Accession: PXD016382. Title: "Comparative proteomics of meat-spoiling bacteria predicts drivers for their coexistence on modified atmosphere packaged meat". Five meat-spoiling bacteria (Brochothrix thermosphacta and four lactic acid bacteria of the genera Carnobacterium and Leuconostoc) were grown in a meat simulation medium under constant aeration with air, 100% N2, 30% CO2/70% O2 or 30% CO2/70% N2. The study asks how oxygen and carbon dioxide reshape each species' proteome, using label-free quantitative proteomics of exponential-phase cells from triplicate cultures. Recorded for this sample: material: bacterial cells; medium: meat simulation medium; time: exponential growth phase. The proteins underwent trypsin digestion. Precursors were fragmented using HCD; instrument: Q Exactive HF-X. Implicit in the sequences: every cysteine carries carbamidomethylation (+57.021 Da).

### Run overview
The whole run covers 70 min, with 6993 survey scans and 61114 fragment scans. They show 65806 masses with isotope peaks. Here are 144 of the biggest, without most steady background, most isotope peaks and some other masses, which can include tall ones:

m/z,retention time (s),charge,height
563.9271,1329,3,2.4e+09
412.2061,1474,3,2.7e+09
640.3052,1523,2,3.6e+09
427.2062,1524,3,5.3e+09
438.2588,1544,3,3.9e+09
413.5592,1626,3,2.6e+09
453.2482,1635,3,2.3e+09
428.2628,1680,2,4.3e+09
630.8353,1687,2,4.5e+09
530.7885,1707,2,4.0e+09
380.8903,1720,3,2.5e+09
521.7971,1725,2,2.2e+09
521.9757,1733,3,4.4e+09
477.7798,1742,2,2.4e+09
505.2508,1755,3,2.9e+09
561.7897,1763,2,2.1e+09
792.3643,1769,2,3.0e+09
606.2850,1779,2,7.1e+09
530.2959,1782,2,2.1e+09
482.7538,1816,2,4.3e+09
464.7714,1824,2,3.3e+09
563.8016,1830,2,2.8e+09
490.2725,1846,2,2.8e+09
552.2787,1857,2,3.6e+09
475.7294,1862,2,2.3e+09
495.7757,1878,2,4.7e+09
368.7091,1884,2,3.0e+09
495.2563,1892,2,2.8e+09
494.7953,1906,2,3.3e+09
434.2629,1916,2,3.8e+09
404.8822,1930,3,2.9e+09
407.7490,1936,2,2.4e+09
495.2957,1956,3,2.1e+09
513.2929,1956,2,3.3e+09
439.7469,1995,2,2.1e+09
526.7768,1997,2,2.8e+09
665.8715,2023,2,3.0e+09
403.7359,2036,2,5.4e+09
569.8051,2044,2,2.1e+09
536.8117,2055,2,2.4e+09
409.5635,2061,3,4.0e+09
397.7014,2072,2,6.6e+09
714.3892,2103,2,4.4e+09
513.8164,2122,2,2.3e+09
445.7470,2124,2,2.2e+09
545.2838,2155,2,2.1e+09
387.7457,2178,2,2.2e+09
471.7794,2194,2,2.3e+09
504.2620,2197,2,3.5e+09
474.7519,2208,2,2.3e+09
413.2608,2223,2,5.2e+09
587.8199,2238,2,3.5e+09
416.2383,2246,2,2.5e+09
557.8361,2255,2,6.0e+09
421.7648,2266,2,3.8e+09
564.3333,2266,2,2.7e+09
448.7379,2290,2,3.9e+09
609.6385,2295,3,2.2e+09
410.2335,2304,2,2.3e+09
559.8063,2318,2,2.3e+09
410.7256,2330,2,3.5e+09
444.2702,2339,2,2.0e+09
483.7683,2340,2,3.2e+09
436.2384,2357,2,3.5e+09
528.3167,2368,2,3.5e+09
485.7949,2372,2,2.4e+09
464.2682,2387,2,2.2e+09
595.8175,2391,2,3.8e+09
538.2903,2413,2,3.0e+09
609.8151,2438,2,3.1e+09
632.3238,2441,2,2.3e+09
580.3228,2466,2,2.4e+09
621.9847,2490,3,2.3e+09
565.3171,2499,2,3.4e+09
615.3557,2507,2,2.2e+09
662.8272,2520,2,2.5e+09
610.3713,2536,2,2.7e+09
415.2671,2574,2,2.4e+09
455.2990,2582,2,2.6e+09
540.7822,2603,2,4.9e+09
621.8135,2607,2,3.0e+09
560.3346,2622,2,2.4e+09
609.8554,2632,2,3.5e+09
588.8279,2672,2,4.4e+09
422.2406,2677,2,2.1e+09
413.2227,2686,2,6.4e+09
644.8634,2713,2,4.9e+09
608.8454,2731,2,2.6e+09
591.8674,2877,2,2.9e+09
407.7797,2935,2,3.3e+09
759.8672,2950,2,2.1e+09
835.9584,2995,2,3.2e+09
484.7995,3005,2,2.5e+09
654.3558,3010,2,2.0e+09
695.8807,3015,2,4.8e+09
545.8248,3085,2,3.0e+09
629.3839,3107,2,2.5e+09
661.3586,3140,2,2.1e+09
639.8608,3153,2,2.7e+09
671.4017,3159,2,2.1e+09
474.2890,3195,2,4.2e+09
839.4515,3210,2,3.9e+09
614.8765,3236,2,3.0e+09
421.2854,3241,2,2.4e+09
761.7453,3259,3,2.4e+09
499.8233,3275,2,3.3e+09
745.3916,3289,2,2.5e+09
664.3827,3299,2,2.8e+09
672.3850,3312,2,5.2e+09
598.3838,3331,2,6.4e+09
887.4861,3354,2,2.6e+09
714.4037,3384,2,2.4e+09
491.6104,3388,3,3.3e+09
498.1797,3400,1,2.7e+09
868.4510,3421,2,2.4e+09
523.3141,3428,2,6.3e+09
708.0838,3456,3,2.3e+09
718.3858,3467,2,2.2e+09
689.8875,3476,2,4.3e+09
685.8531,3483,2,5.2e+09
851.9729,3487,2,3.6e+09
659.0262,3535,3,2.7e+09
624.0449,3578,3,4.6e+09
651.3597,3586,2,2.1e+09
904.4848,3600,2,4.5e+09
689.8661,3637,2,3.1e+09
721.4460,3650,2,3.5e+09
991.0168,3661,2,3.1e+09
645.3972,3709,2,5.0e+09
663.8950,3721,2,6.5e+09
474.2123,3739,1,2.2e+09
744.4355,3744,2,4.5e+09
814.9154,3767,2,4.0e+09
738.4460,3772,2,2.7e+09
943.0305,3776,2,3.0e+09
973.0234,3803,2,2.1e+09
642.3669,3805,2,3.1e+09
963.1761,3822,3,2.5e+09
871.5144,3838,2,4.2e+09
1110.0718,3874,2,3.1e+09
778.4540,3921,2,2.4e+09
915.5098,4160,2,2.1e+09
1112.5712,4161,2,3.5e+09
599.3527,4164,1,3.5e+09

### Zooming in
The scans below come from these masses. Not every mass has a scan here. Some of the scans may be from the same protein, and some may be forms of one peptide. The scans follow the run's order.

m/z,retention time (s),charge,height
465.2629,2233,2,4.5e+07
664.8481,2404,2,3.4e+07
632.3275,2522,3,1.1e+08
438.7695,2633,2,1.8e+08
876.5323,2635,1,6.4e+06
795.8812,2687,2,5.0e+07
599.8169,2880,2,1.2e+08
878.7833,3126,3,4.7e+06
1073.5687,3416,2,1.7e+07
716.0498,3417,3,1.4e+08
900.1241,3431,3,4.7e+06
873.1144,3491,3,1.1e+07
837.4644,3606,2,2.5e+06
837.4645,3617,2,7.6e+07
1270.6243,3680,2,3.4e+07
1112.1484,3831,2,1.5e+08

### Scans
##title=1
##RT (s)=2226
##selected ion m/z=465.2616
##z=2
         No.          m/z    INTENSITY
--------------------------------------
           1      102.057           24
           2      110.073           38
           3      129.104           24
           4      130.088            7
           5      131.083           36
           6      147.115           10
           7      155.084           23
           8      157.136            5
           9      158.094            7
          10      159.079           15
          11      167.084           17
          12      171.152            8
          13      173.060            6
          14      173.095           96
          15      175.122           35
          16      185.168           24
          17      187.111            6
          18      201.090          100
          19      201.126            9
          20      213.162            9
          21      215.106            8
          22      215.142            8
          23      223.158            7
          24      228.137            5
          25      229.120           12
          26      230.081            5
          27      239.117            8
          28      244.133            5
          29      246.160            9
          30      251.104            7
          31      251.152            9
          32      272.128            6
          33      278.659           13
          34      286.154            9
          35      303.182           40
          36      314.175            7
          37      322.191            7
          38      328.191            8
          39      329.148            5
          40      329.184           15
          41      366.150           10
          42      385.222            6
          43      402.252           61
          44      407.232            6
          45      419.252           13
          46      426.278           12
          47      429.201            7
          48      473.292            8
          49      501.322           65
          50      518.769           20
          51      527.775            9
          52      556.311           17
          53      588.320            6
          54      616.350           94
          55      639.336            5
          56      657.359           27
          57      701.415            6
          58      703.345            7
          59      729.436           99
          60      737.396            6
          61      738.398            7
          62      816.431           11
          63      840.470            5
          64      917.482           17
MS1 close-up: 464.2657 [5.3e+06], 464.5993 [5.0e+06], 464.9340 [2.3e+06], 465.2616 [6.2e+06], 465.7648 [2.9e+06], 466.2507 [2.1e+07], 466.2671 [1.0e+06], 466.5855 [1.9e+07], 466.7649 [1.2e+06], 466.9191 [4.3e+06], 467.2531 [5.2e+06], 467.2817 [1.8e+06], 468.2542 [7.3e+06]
Matches:
#1 AELDVVGAR [confident]
Annotated peaks:
mz,ion
175.122,y1
246.160,y2
303.182,y3
402.252,y4
501.322,y5
616.350,y6
729.436,y7
201.090,b2
314.175,b3
429.201,b4
158.094,y1-NH3
286.154,y3-NH3
385.222,y4-NH3
840.470,y8-H2O
737.396,b8-H2O
173.095,a2
187.111,internal DV-CO
201.126,internal LD-CO
215.106,internal DV
228.137,internal VGA
229.120,internal LD
328.191,internal LDV
102.057,imm(E)

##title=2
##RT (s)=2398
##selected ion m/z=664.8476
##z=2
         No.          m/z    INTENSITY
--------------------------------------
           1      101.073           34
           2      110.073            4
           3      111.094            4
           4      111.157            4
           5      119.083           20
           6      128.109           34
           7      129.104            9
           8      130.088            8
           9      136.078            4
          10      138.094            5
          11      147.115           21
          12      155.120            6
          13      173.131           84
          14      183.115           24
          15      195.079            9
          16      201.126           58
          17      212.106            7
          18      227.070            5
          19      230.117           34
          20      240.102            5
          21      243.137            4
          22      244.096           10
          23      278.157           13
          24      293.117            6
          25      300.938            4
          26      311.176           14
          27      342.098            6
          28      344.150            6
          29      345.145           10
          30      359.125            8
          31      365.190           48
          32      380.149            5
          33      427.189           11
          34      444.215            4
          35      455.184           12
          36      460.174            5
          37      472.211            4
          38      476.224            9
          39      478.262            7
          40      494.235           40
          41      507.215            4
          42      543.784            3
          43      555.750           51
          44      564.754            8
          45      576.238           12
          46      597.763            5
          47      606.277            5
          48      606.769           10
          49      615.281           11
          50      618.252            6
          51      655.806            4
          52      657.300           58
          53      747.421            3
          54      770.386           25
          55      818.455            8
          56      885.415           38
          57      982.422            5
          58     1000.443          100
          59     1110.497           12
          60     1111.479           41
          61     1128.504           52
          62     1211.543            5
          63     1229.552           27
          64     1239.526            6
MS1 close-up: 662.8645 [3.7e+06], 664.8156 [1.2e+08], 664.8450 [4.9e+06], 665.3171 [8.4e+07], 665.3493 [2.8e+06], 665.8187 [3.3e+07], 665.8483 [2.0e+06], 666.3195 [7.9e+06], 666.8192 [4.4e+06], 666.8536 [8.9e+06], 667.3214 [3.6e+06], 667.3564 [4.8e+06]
Matches:
#1 LEMHATMLTGPK [leaning]
#2 LEMHATMITGPK [doubtful]
These differ only by I and L, which have the same mass.
Annotated peaks (first sequence):
mz,ion
147.115,y1
747.421,y7
818.455,y8
478.262,y9++
543.784,y10++
243.137,b2
129.104,y1-H2O
130.088,y1-NH3
110.073,imm(H)
Further peaks fit a co-eluting peptide: VTQDDLYESMK, charge 2, m/z 664.81; its peaks: b2 201.126, y2 278.157, y3 365.190, b4 444.215, y4 494.235, y5 657.300, y6 770.386, y7 885.415, y8 1000.443, y9 1128.504, y10 1229.552

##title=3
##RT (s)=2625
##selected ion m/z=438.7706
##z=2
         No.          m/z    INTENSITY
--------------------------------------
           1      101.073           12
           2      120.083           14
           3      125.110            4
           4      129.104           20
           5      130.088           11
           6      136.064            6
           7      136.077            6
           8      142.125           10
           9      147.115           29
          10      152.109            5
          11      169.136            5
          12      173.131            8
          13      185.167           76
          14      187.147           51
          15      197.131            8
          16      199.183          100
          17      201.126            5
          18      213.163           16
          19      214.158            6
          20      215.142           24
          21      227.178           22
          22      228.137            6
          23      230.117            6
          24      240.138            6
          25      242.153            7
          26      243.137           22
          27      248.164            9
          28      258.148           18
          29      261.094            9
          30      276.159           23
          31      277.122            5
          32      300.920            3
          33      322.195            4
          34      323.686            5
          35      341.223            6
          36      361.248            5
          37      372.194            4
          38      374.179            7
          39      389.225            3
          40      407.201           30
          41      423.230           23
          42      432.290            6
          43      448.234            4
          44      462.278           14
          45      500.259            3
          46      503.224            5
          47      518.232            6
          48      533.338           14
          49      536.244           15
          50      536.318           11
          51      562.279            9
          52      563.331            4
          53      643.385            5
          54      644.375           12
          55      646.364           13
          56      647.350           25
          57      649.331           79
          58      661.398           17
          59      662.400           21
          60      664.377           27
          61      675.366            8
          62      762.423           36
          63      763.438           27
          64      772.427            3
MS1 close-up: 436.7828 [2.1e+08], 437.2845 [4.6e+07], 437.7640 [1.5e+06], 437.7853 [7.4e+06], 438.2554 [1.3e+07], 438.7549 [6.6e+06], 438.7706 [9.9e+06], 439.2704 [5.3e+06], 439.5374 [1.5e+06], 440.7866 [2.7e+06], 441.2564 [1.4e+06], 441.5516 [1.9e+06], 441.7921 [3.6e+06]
Matches:
#1 LVQIFEK [confident]
Annotated peaks:
mz,ion
147.115,y1
276.159,y2
423.230,y3
536.318,y4
664.377,y5
763.438,y6
213.163,b2
341.223,b3
129.104,y1-H2O
130.088,y1-NH3
258.148,y2-H2O
646.364,y5-H2O
647.350,y5-NH3
323.686,y5-H2O++
185.167,a2
389.225,internal QIF
101.073,imm(Q)
120.083,imm(F)

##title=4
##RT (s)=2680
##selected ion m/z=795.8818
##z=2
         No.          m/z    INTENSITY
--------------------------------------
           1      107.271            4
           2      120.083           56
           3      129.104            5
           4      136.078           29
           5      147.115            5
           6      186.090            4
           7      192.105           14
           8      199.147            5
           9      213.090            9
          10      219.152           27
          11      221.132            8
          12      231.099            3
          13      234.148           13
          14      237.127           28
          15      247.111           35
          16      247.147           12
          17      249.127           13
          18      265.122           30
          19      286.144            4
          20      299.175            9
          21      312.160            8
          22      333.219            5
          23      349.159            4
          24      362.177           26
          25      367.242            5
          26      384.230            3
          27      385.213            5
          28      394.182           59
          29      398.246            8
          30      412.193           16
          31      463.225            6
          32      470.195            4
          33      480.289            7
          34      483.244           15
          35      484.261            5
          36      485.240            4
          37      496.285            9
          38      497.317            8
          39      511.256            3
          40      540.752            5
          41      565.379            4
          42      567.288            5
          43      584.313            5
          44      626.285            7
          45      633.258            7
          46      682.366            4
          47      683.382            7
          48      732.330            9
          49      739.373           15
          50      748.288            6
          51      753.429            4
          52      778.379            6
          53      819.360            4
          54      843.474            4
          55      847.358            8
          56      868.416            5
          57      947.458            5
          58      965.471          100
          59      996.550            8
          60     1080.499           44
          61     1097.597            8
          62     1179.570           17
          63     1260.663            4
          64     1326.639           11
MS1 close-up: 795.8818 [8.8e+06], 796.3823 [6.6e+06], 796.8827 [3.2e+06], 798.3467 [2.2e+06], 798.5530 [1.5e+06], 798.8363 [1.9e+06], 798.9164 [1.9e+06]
Matches:
#1 YTFVDPEGGEYVSK [confident]
Annotated peaks:
mz,ion
147.115,y1
234.148,y2
333.219,y3
496.285,y4
739.373,y7
868.416,y8
965.471,y9
483.244,y9++
1080.499,y10
540.752,y10++
1179.570,y11
1326.639,y12
265.122,b2
412.193,b3
626.285,b5
129.104,y1-H2O
947.458,y9-H2O
247.111,b2-H2O
394.182,b3-H2O
237.127,a2
213.090,internal DP
219.152,internal FV-CO
221.132,internal TF-CO
247.147,internal FV
249.127,internal TF
312.160,internal VDP
362.177,internal FVD
463.225,internal TFVD
470.195,internal PEGGE
633.258,internal PEGGEY
120.083,imm(F)
136.078,imm(Y)
Further peaks fit a co-eluting peptide: ETVYTGSVATASYLK, charge 2, m/z 795.42; its peaks: b2 231.099, y7 753.429, y10 996.550, y11 1097.597, y12 1260.663

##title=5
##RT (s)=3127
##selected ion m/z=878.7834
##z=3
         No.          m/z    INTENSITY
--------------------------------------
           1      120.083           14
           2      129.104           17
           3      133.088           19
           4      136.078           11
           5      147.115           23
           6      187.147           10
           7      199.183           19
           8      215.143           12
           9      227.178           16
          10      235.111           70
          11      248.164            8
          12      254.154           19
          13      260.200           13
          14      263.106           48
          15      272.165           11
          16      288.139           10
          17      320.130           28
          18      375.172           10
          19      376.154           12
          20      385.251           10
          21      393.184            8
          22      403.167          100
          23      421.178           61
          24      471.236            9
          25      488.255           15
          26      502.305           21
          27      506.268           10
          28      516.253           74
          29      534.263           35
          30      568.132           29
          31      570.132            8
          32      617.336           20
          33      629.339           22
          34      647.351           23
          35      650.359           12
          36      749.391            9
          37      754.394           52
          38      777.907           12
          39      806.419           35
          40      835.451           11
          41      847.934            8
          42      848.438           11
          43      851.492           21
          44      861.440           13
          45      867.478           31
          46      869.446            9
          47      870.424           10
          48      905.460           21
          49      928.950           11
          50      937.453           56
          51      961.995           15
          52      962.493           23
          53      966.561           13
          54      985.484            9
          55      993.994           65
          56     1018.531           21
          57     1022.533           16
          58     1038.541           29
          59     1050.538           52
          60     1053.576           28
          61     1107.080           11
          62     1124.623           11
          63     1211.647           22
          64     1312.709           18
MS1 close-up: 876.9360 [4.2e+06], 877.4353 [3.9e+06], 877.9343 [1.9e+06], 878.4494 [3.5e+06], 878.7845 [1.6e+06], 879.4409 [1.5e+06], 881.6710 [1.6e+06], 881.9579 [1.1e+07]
Matches:
#1 DFGTIIIDM[Oxidation]GGGQTSASVIHDNQLK isolated at M+1 [confident]
Annotated peaks:
mz,ion
147.115,y1
260.200,y2
502.305,y4
617.336,y5
754.394,y6
867.478,y7
1053.576,y9
1124.623,y10
1211.647,y11
1312.709,y12
749.391,y14++
777.907,y15++
806.419,y16++
937.453,y18++
993.994,y19++
1050.538,y20++
1107.080,y21++
263.106,b2
320.130,b3
421.178,b4
534.263,b5
647.351,b6
129.104,y1-H2O
961.995,y19-CH4SO++
985.484,y19-NH3++
1018.531,y20-CH4SO++
403.167,b4-H2O
516.253,b5-H2O
629.339,b6-H2O
235.111,a2
393.184,a4
506.268,a5
187.147,internal TI-CO
199.183,internal II-CO
215.143,internal TI
227.178,internal II
254.154,internal GTI-H2O
272.165,internal GTI
385.251,internal GTII
120.083,imm(F)
962.493,y19-CH4SO++ iso1

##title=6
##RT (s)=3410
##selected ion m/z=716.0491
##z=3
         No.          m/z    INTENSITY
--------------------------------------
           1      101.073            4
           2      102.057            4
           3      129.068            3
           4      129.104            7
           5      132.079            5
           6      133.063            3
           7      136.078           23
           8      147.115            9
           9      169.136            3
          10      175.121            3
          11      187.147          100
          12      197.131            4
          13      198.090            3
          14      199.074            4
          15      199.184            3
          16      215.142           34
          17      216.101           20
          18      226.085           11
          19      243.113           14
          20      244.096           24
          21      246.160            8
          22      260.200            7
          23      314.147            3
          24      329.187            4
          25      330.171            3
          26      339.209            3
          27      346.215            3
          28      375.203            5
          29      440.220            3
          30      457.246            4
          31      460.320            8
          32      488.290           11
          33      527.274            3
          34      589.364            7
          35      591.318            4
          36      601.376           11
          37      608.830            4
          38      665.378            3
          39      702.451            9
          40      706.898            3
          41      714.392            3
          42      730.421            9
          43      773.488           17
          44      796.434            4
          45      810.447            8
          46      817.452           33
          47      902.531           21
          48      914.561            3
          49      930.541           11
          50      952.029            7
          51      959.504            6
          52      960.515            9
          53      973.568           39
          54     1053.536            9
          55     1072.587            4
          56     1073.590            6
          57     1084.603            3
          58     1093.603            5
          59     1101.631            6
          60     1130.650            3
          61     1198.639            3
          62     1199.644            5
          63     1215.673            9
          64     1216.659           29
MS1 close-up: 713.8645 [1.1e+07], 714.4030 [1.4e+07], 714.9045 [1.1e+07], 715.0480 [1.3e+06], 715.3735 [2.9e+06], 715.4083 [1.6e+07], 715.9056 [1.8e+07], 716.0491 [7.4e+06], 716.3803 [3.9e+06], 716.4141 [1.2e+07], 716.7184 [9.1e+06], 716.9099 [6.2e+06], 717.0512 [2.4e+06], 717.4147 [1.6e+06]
Matches:
#1 NEPVKIDEQYLSEIIEAR [confident]
Annotated peaks:
mz,ion
175.121,y1
246.160,y2
375.203,y3
488.290,y4
601.376,y5
730.421,y6
817.452,y7
930.541,y8
1093.603,y9
952.029,y16++
244.096,b2
440.220,b4
796.434,b7
1053.536,b9
527.274,b9++
226.085,b2-H2O
216.101,a2
330.171,internal LSE
101.073,imm(Q)
102.057,imm(E)
136.078,imm(Y)
Further peaks fit a co-eluting peptide: TLNQAEALESILK, charge 2, m/z 715.41; its peaks: y1 147.115, b2 215.142, y2 260.200, b3 329.187, b4 457.246, y4 460.320, y5 589.364, y6 702.451, y7 773.488, y8 902.531, y9 973.568, y10 1101.631, y11 1215.673

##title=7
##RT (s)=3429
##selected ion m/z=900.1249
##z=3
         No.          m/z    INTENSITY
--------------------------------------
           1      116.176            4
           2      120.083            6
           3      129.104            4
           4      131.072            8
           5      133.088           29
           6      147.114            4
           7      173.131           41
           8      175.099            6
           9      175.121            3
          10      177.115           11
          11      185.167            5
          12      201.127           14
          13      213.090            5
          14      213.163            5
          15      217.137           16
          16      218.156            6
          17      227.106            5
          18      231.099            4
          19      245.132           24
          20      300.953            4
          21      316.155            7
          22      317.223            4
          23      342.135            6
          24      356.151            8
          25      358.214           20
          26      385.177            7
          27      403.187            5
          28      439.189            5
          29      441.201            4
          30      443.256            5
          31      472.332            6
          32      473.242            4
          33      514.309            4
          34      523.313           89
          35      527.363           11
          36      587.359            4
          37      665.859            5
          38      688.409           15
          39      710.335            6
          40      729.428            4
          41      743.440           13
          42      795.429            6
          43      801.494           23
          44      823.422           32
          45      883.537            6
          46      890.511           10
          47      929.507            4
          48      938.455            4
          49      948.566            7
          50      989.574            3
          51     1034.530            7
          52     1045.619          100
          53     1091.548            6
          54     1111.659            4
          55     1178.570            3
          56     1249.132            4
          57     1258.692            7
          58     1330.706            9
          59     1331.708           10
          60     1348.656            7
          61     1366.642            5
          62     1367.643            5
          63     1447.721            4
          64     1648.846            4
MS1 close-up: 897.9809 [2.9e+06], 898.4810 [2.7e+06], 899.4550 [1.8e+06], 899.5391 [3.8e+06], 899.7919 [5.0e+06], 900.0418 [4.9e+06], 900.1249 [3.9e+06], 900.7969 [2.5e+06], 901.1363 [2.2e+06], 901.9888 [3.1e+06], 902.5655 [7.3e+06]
Matches:
#1 RDYGFALPEETSPDEVFPVETIGK isolated at M+2 [fairly confident]
Annotated peaks:
mz,ion
147.114,y1
317.223,y3
743.440,y7
890.511,y8
989.574,y9
1330.706,y12
665.859,y12++
710.335,b6
823.422,b7
1178.570,b10
1366.642,b12
129.104,y1-H2O
201.127,y4-NH3++
795.429,a7
120.083,imm(F)
1331.708,y12 iso1
1367.643,b12 iso1

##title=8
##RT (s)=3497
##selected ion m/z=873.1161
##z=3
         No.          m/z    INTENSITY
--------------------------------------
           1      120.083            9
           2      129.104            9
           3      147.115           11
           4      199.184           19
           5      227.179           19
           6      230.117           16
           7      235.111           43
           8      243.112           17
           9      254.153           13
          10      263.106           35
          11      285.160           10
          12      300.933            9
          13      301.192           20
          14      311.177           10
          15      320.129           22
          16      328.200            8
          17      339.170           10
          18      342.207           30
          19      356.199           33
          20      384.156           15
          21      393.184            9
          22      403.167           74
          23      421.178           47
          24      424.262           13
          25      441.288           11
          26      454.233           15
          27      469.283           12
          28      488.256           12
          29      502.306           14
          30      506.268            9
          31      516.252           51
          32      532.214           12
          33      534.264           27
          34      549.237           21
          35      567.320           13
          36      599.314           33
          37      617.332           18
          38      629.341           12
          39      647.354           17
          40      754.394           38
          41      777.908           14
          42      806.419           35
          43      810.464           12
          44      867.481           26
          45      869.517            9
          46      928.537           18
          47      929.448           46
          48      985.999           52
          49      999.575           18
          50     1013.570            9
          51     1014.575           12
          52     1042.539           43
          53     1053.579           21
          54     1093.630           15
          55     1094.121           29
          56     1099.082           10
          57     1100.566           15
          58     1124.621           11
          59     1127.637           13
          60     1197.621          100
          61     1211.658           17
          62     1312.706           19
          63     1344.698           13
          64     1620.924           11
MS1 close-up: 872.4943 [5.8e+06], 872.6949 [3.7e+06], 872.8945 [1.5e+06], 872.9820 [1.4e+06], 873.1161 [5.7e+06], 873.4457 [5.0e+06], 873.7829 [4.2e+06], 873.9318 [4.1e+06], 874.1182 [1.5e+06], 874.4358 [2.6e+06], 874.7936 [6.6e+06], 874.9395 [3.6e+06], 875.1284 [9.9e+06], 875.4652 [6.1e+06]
Matches:
#1 DFGTIIIDMGGGQTSASVIHDNQLK [confident]
Annotated peaks:
mz,ion
147.115,y1
502.306,y4
617.332,y5
754.394,y6
867.481,y7
1053.579,y9
1124.621,y10
1211.658,y11
1312.706,y12
777.908,y15++
806.419,y16++
929.448,y18++
985.999,y19++
1042.539,y20++
1099.082,y21++
263.106,b2
320.129,b3
421.178,b4
534.264,b5
647.354,b6
129.104,y1-H2O
403.167,b4-H2O
516.252,b5-H2O
629.341,b6-H2O
235.111,a2
393.184,a4
506.268,a5
199.184,internal II-CO
227.179,internal II
230.117,internal QT
243.112,internal NQ
342.207,internal IID
356.199,internal NQL
120.083,imm(F)
Further peaks fit a co-eluting peptide: GDTQFPPLNWQEWK, charge 2, m/z 873.43; its peaks: b5 549.237, y8 1100.566, y9 1197.621, y10 1344.698

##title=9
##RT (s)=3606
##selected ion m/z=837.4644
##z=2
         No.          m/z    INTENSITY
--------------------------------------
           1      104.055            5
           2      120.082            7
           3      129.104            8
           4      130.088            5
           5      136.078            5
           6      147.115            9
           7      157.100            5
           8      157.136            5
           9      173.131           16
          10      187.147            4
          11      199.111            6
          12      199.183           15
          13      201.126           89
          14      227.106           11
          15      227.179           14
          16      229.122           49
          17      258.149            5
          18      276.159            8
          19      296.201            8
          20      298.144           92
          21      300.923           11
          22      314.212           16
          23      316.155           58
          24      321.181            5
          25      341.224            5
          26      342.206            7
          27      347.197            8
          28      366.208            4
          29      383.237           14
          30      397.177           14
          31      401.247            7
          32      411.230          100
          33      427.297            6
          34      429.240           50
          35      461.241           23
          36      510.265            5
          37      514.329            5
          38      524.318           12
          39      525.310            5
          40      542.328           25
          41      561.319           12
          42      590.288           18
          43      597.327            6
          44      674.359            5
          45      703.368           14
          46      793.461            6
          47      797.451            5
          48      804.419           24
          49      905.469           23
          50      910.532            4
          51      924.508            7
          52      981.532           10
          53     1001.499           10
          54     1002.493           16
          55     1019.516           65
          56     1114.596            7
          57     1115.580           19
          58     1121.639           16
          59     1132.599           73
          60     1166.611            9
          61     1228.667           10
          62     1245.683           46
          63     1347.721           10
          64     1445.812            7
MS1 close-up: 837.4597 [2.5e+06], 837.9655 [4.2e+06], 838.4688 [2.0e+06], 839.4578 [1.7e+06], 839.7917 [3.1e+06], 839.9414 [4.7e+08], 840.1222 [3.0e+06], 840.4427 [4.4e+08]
Matches:
#1 DISIILNTTLENAEK [confident]
Annotated peaks:
mz,ion
147.115,y1
276.159,y2
347.197,y3
461.241,y4
590.288,y5
703.368,y6
804.419,y7
905.469,y8
1019.516,y9
510.265,y9++
1132.599,y10
1245.683,y11
1445.812,y13
229.122,b2
316.155,b3
429.240,b4
542.328,b5
129.104,y1-H2O
130.088,y1-NH3
258.149,y2-H2O
1001.499,y9-H2O
1002.493,y9-NH3
1114.596,y10-H2O
1115.580,y10-NH3
1228.667,y11-NH3
298.144,b3-H2O
411.230,b4-H2O
524.318,b5-H2O
201.126,a2
401.247,a4
514.329,a5
199.183,internal II-CO
227.179,internal II
296.201,internal ISI-H2O
314.212,internal ISI
341.224,internal ILN
427.297,internal ISII

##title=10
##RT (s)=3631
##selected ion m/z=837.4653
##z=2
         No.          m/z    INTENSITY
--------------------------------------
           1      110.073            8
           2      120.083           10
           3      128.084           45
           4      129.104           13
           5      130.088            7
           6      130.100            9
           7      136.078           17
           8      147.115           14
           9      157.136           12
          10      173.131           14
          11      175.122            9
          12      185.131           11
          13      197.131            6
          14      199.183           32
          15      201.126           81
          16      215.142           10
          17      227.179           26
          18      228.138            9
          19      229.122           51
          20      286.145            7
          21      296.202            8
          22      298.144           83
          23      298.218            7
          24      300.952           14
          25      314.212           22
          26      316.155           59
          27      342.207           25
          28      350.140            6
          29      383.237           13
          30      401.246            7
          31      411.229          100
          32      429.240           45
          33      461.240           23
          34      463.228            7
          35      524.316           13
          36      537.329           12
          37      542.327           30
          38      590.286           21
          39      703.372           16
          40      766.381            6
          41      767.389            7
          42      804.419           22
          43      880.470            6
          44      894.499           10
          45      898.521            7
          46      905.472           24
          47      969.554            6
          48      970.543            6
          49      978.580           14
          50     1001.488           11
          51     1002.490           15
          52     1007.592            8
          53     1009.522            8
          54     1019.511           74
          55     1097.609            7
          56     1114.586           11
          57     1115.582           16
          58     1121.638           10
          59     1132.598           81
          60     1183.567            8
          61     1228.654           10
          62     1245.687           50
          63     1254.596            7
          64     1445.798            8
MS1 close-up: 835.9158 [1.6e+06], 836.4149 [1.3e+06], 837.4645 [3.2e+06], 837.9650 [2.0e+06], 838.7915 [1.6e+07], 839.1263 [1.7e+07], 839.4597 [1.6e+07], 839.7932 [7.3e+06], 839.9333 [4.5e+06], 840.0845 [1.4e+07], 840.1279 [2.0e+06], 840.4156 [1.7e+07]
The same precursor as scan 9 and at about the same time. Recurring here: that scan's y5, y6, y7, y8, y9, y10, y11 and y13.
Matches:
#1 DISIILNTTLENAEK [confident]
Annotated peaks:
mz,ion
147.115,y1
461.240,y4
590.286,y5
703.372,y6
804.419,y7
905.472,y8
1019.511,y9
1132.598,y10
1245.687,y11
1445.798,y13
229.122,b2
316.155,b3
429.240,b4
542.327,b5
129.104,y1-H2O
130.088,y1-NH3
1002.490,y9-NH3
1114.586,y10-H2O
1115.582,y10-NH3
1228.654,y11-NH3
298.144,b3-H2O
411.229,b4-H2O
524.316,b5-H2O
201.126,a2
401.246,a4
197.131,internal TL-H2O
199.183,internal II-CO
215.142,internal TL
227.179,internal II
228.138,internal LN
296.202,internal ISI-H2O
314.212,internal ISI

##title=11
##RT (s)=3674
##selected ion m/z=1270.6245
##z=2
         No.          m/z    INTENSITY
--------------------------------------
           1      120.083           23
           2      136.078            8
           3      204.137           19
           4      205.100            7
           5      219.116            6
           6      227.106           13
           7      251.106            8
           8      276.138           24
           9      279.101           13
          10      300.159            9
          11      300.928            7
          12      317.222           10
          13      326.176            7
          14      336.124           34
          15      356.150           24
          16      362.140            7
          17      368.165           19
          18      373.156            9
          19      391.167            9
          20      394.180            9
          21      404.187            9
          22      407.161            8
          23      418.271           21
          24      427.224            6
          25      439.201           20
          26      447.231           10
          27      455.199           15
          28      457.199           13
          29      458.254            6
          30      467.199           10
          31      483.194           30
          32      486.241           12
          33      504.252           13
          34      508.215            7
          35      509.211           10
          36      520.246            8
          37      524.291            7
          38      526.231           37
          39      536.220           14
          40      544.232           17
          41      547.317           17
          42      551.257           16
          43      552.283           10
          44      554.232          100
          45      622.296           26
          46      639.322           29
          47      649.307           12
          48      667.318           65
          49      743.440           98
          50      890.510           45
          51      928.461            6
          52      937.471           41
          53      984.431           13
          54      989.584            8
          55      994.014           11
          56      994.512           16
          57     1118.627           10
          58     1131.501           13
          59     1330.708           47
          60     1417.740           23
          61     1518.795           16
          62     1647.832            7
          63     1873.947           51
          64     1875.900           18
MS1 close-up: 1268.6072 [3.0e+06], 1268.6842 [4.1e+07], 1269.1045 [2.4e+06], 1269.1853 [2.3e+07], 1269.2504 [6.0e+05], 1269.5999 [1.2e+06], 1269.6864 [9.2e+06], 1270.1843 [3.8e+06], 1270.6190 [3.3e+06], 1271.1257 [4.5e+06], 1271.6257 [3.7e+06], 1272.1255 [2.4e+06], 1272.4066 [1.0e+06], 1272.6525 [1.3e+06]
Matches:
#1 DYGFALPEETSPDEVFPVETIGK [confident]
Annotated peaks:
mz,ion
204.137,y2
317.222,y3
418.271,y4
547.317,y5
743.440,y7
890.510,y8
989.584,y9
1118.627,y10
1330.708,y12
1417.740,y13
1518.795,y14
1647.832,y15
1873.947,y17
937.471,y17++
994.014,y18++
279.101,b2
336.124,b3
483.194,b4
554.232,b5
667.318,b6
928.461,y17-H2O++
536.220,b5-H2O
649.307,b6-H2O
251.106,a2
455.199,a4
639.322,a6
205.100,internal GF
219.116,internal FA
227.106,internal PE
276.138,internal GFA
326.176,internal PVE
356.150,internal PEE
368.165,internal YGF
427.224,internal PVET
439.201,internal YGFA
457.199,internal PEET
544.232,internal PEETS
120.083,imm(F)
136.078,imm(Y)
994.512,y18++ iso1

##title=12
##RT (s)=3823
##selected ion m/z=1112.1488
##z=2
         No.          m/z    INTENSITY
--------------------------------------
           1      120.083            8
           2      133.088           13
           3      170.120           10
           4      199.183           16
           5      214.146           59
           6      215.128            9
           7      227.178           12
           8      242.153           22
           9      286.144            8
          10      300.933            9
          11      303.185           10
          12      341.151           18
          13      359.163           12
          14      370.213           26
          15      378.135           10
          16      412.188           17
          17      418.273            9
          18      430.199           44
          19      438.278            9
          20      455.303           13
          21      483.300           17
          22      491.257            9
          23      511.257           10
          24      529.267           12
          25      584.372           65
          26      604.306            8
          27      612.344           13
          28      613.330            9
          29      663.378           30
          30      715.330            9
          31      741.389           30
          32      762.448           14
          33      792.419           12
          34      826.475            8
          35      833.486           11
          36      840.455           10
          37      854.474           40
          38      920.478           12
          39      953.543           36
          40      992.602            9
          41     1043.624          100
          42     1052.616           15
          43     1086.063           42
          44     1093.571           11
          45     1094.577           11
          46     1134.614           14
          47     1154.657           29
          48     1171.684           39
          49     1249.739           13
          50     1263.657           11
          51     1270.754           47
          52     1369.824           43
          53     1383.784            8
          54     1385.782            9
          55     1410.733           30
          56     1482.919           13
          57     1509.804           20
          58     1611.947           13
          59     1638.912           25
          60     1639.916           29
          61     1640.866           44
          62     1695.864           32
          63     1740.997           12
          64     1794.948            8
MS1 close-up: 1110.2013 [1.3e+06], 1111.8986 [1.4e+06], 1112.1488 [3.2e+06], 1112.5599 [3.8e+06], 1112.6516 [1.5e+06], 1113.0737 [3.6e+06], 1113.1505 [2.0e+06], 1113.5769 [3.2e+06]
Matches:
#1 AGLQIEEIVVQPLAVGSTALSK [confident]
Annotated peaks:
mz,ion
418.273,y4
663.378,y7
762.448,y8
833.486,y9
1043.624,y11
1171.684,y12
1270.754,y13
1369.824,y14
1482.919,y15
1611.947,y16
1740.997,y17
242.153,b3
370.213,b4
483.300,b5
612.344,b6
741.389,b7
854.474,b8
953.543,b9
1052.616,b10
1154.657,y12-NH3
455.303,a5
826.475,a8
438.278,internal VQPL
Further peaks fit a co-eluting peptide: DATAAVDAVFETIQSTLSAGEK, charge 2, m/z 1112.56; its peaks: b4 359.163, b5 430.199, y5 491.257, b6 529.267, y8 792.419, y9 920.478, y11 1134.614, y12 1263.657, y13 1410.733, y14 1509.804, y16 1695.864, y17 1794.948

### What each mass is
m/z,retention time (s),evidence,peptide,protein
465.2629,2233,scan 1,AELDVVGAR,ftsA
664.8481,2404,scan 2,LEMHATMLTGPK (I or L uncertain),ftsA
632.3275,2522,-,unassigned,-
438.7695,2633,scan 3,LVQIFEK,ftsA
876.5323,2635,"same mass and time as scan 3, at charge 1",LVQIFEK,ftsA
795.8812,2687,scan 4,YTFVDPEGGEYVSK,ftsA
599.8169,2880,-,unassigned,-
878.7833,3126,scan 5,DFGTIIIDM[Oxidation]GGGQTSASVIHDNQLK isolated at M+1,ftsA
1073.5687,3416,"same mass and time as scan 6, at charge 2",NEPVKIDEQYLSEIIEAR,ftsA
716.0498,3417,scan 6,NEPVKIDEQYLSEIIEAR,ftsA
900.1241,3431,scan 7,RDYGFALPEETSPDEVFPVETIGK isolated at M+2,ftsA
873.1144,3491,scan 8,DFGTIIIDMGGGQTSASVIHDNQLK,ftsA
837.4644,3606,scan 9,DISIILNTTLENAEK,ftsA
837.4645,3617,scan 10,DISIILNTTLENAEK,ftsA
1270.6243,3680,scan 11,DYGFALPEETSPDEVFPVETIGK,ftsA
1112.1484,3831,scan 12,AGLQIEEIVVQPLAVGSTALSK,ftsA

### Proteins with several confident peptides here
- Scans 1, 2, 3, 4, 5, 6, 7, 8, 9, 10, 11 and 12: 10 peptides of Cell division protein FtsA (ftsA, A0A5F0MCU1). These scans cover residues 152-163, 176-197, 201-254, 257-305 and 308-316 of its 436 residues.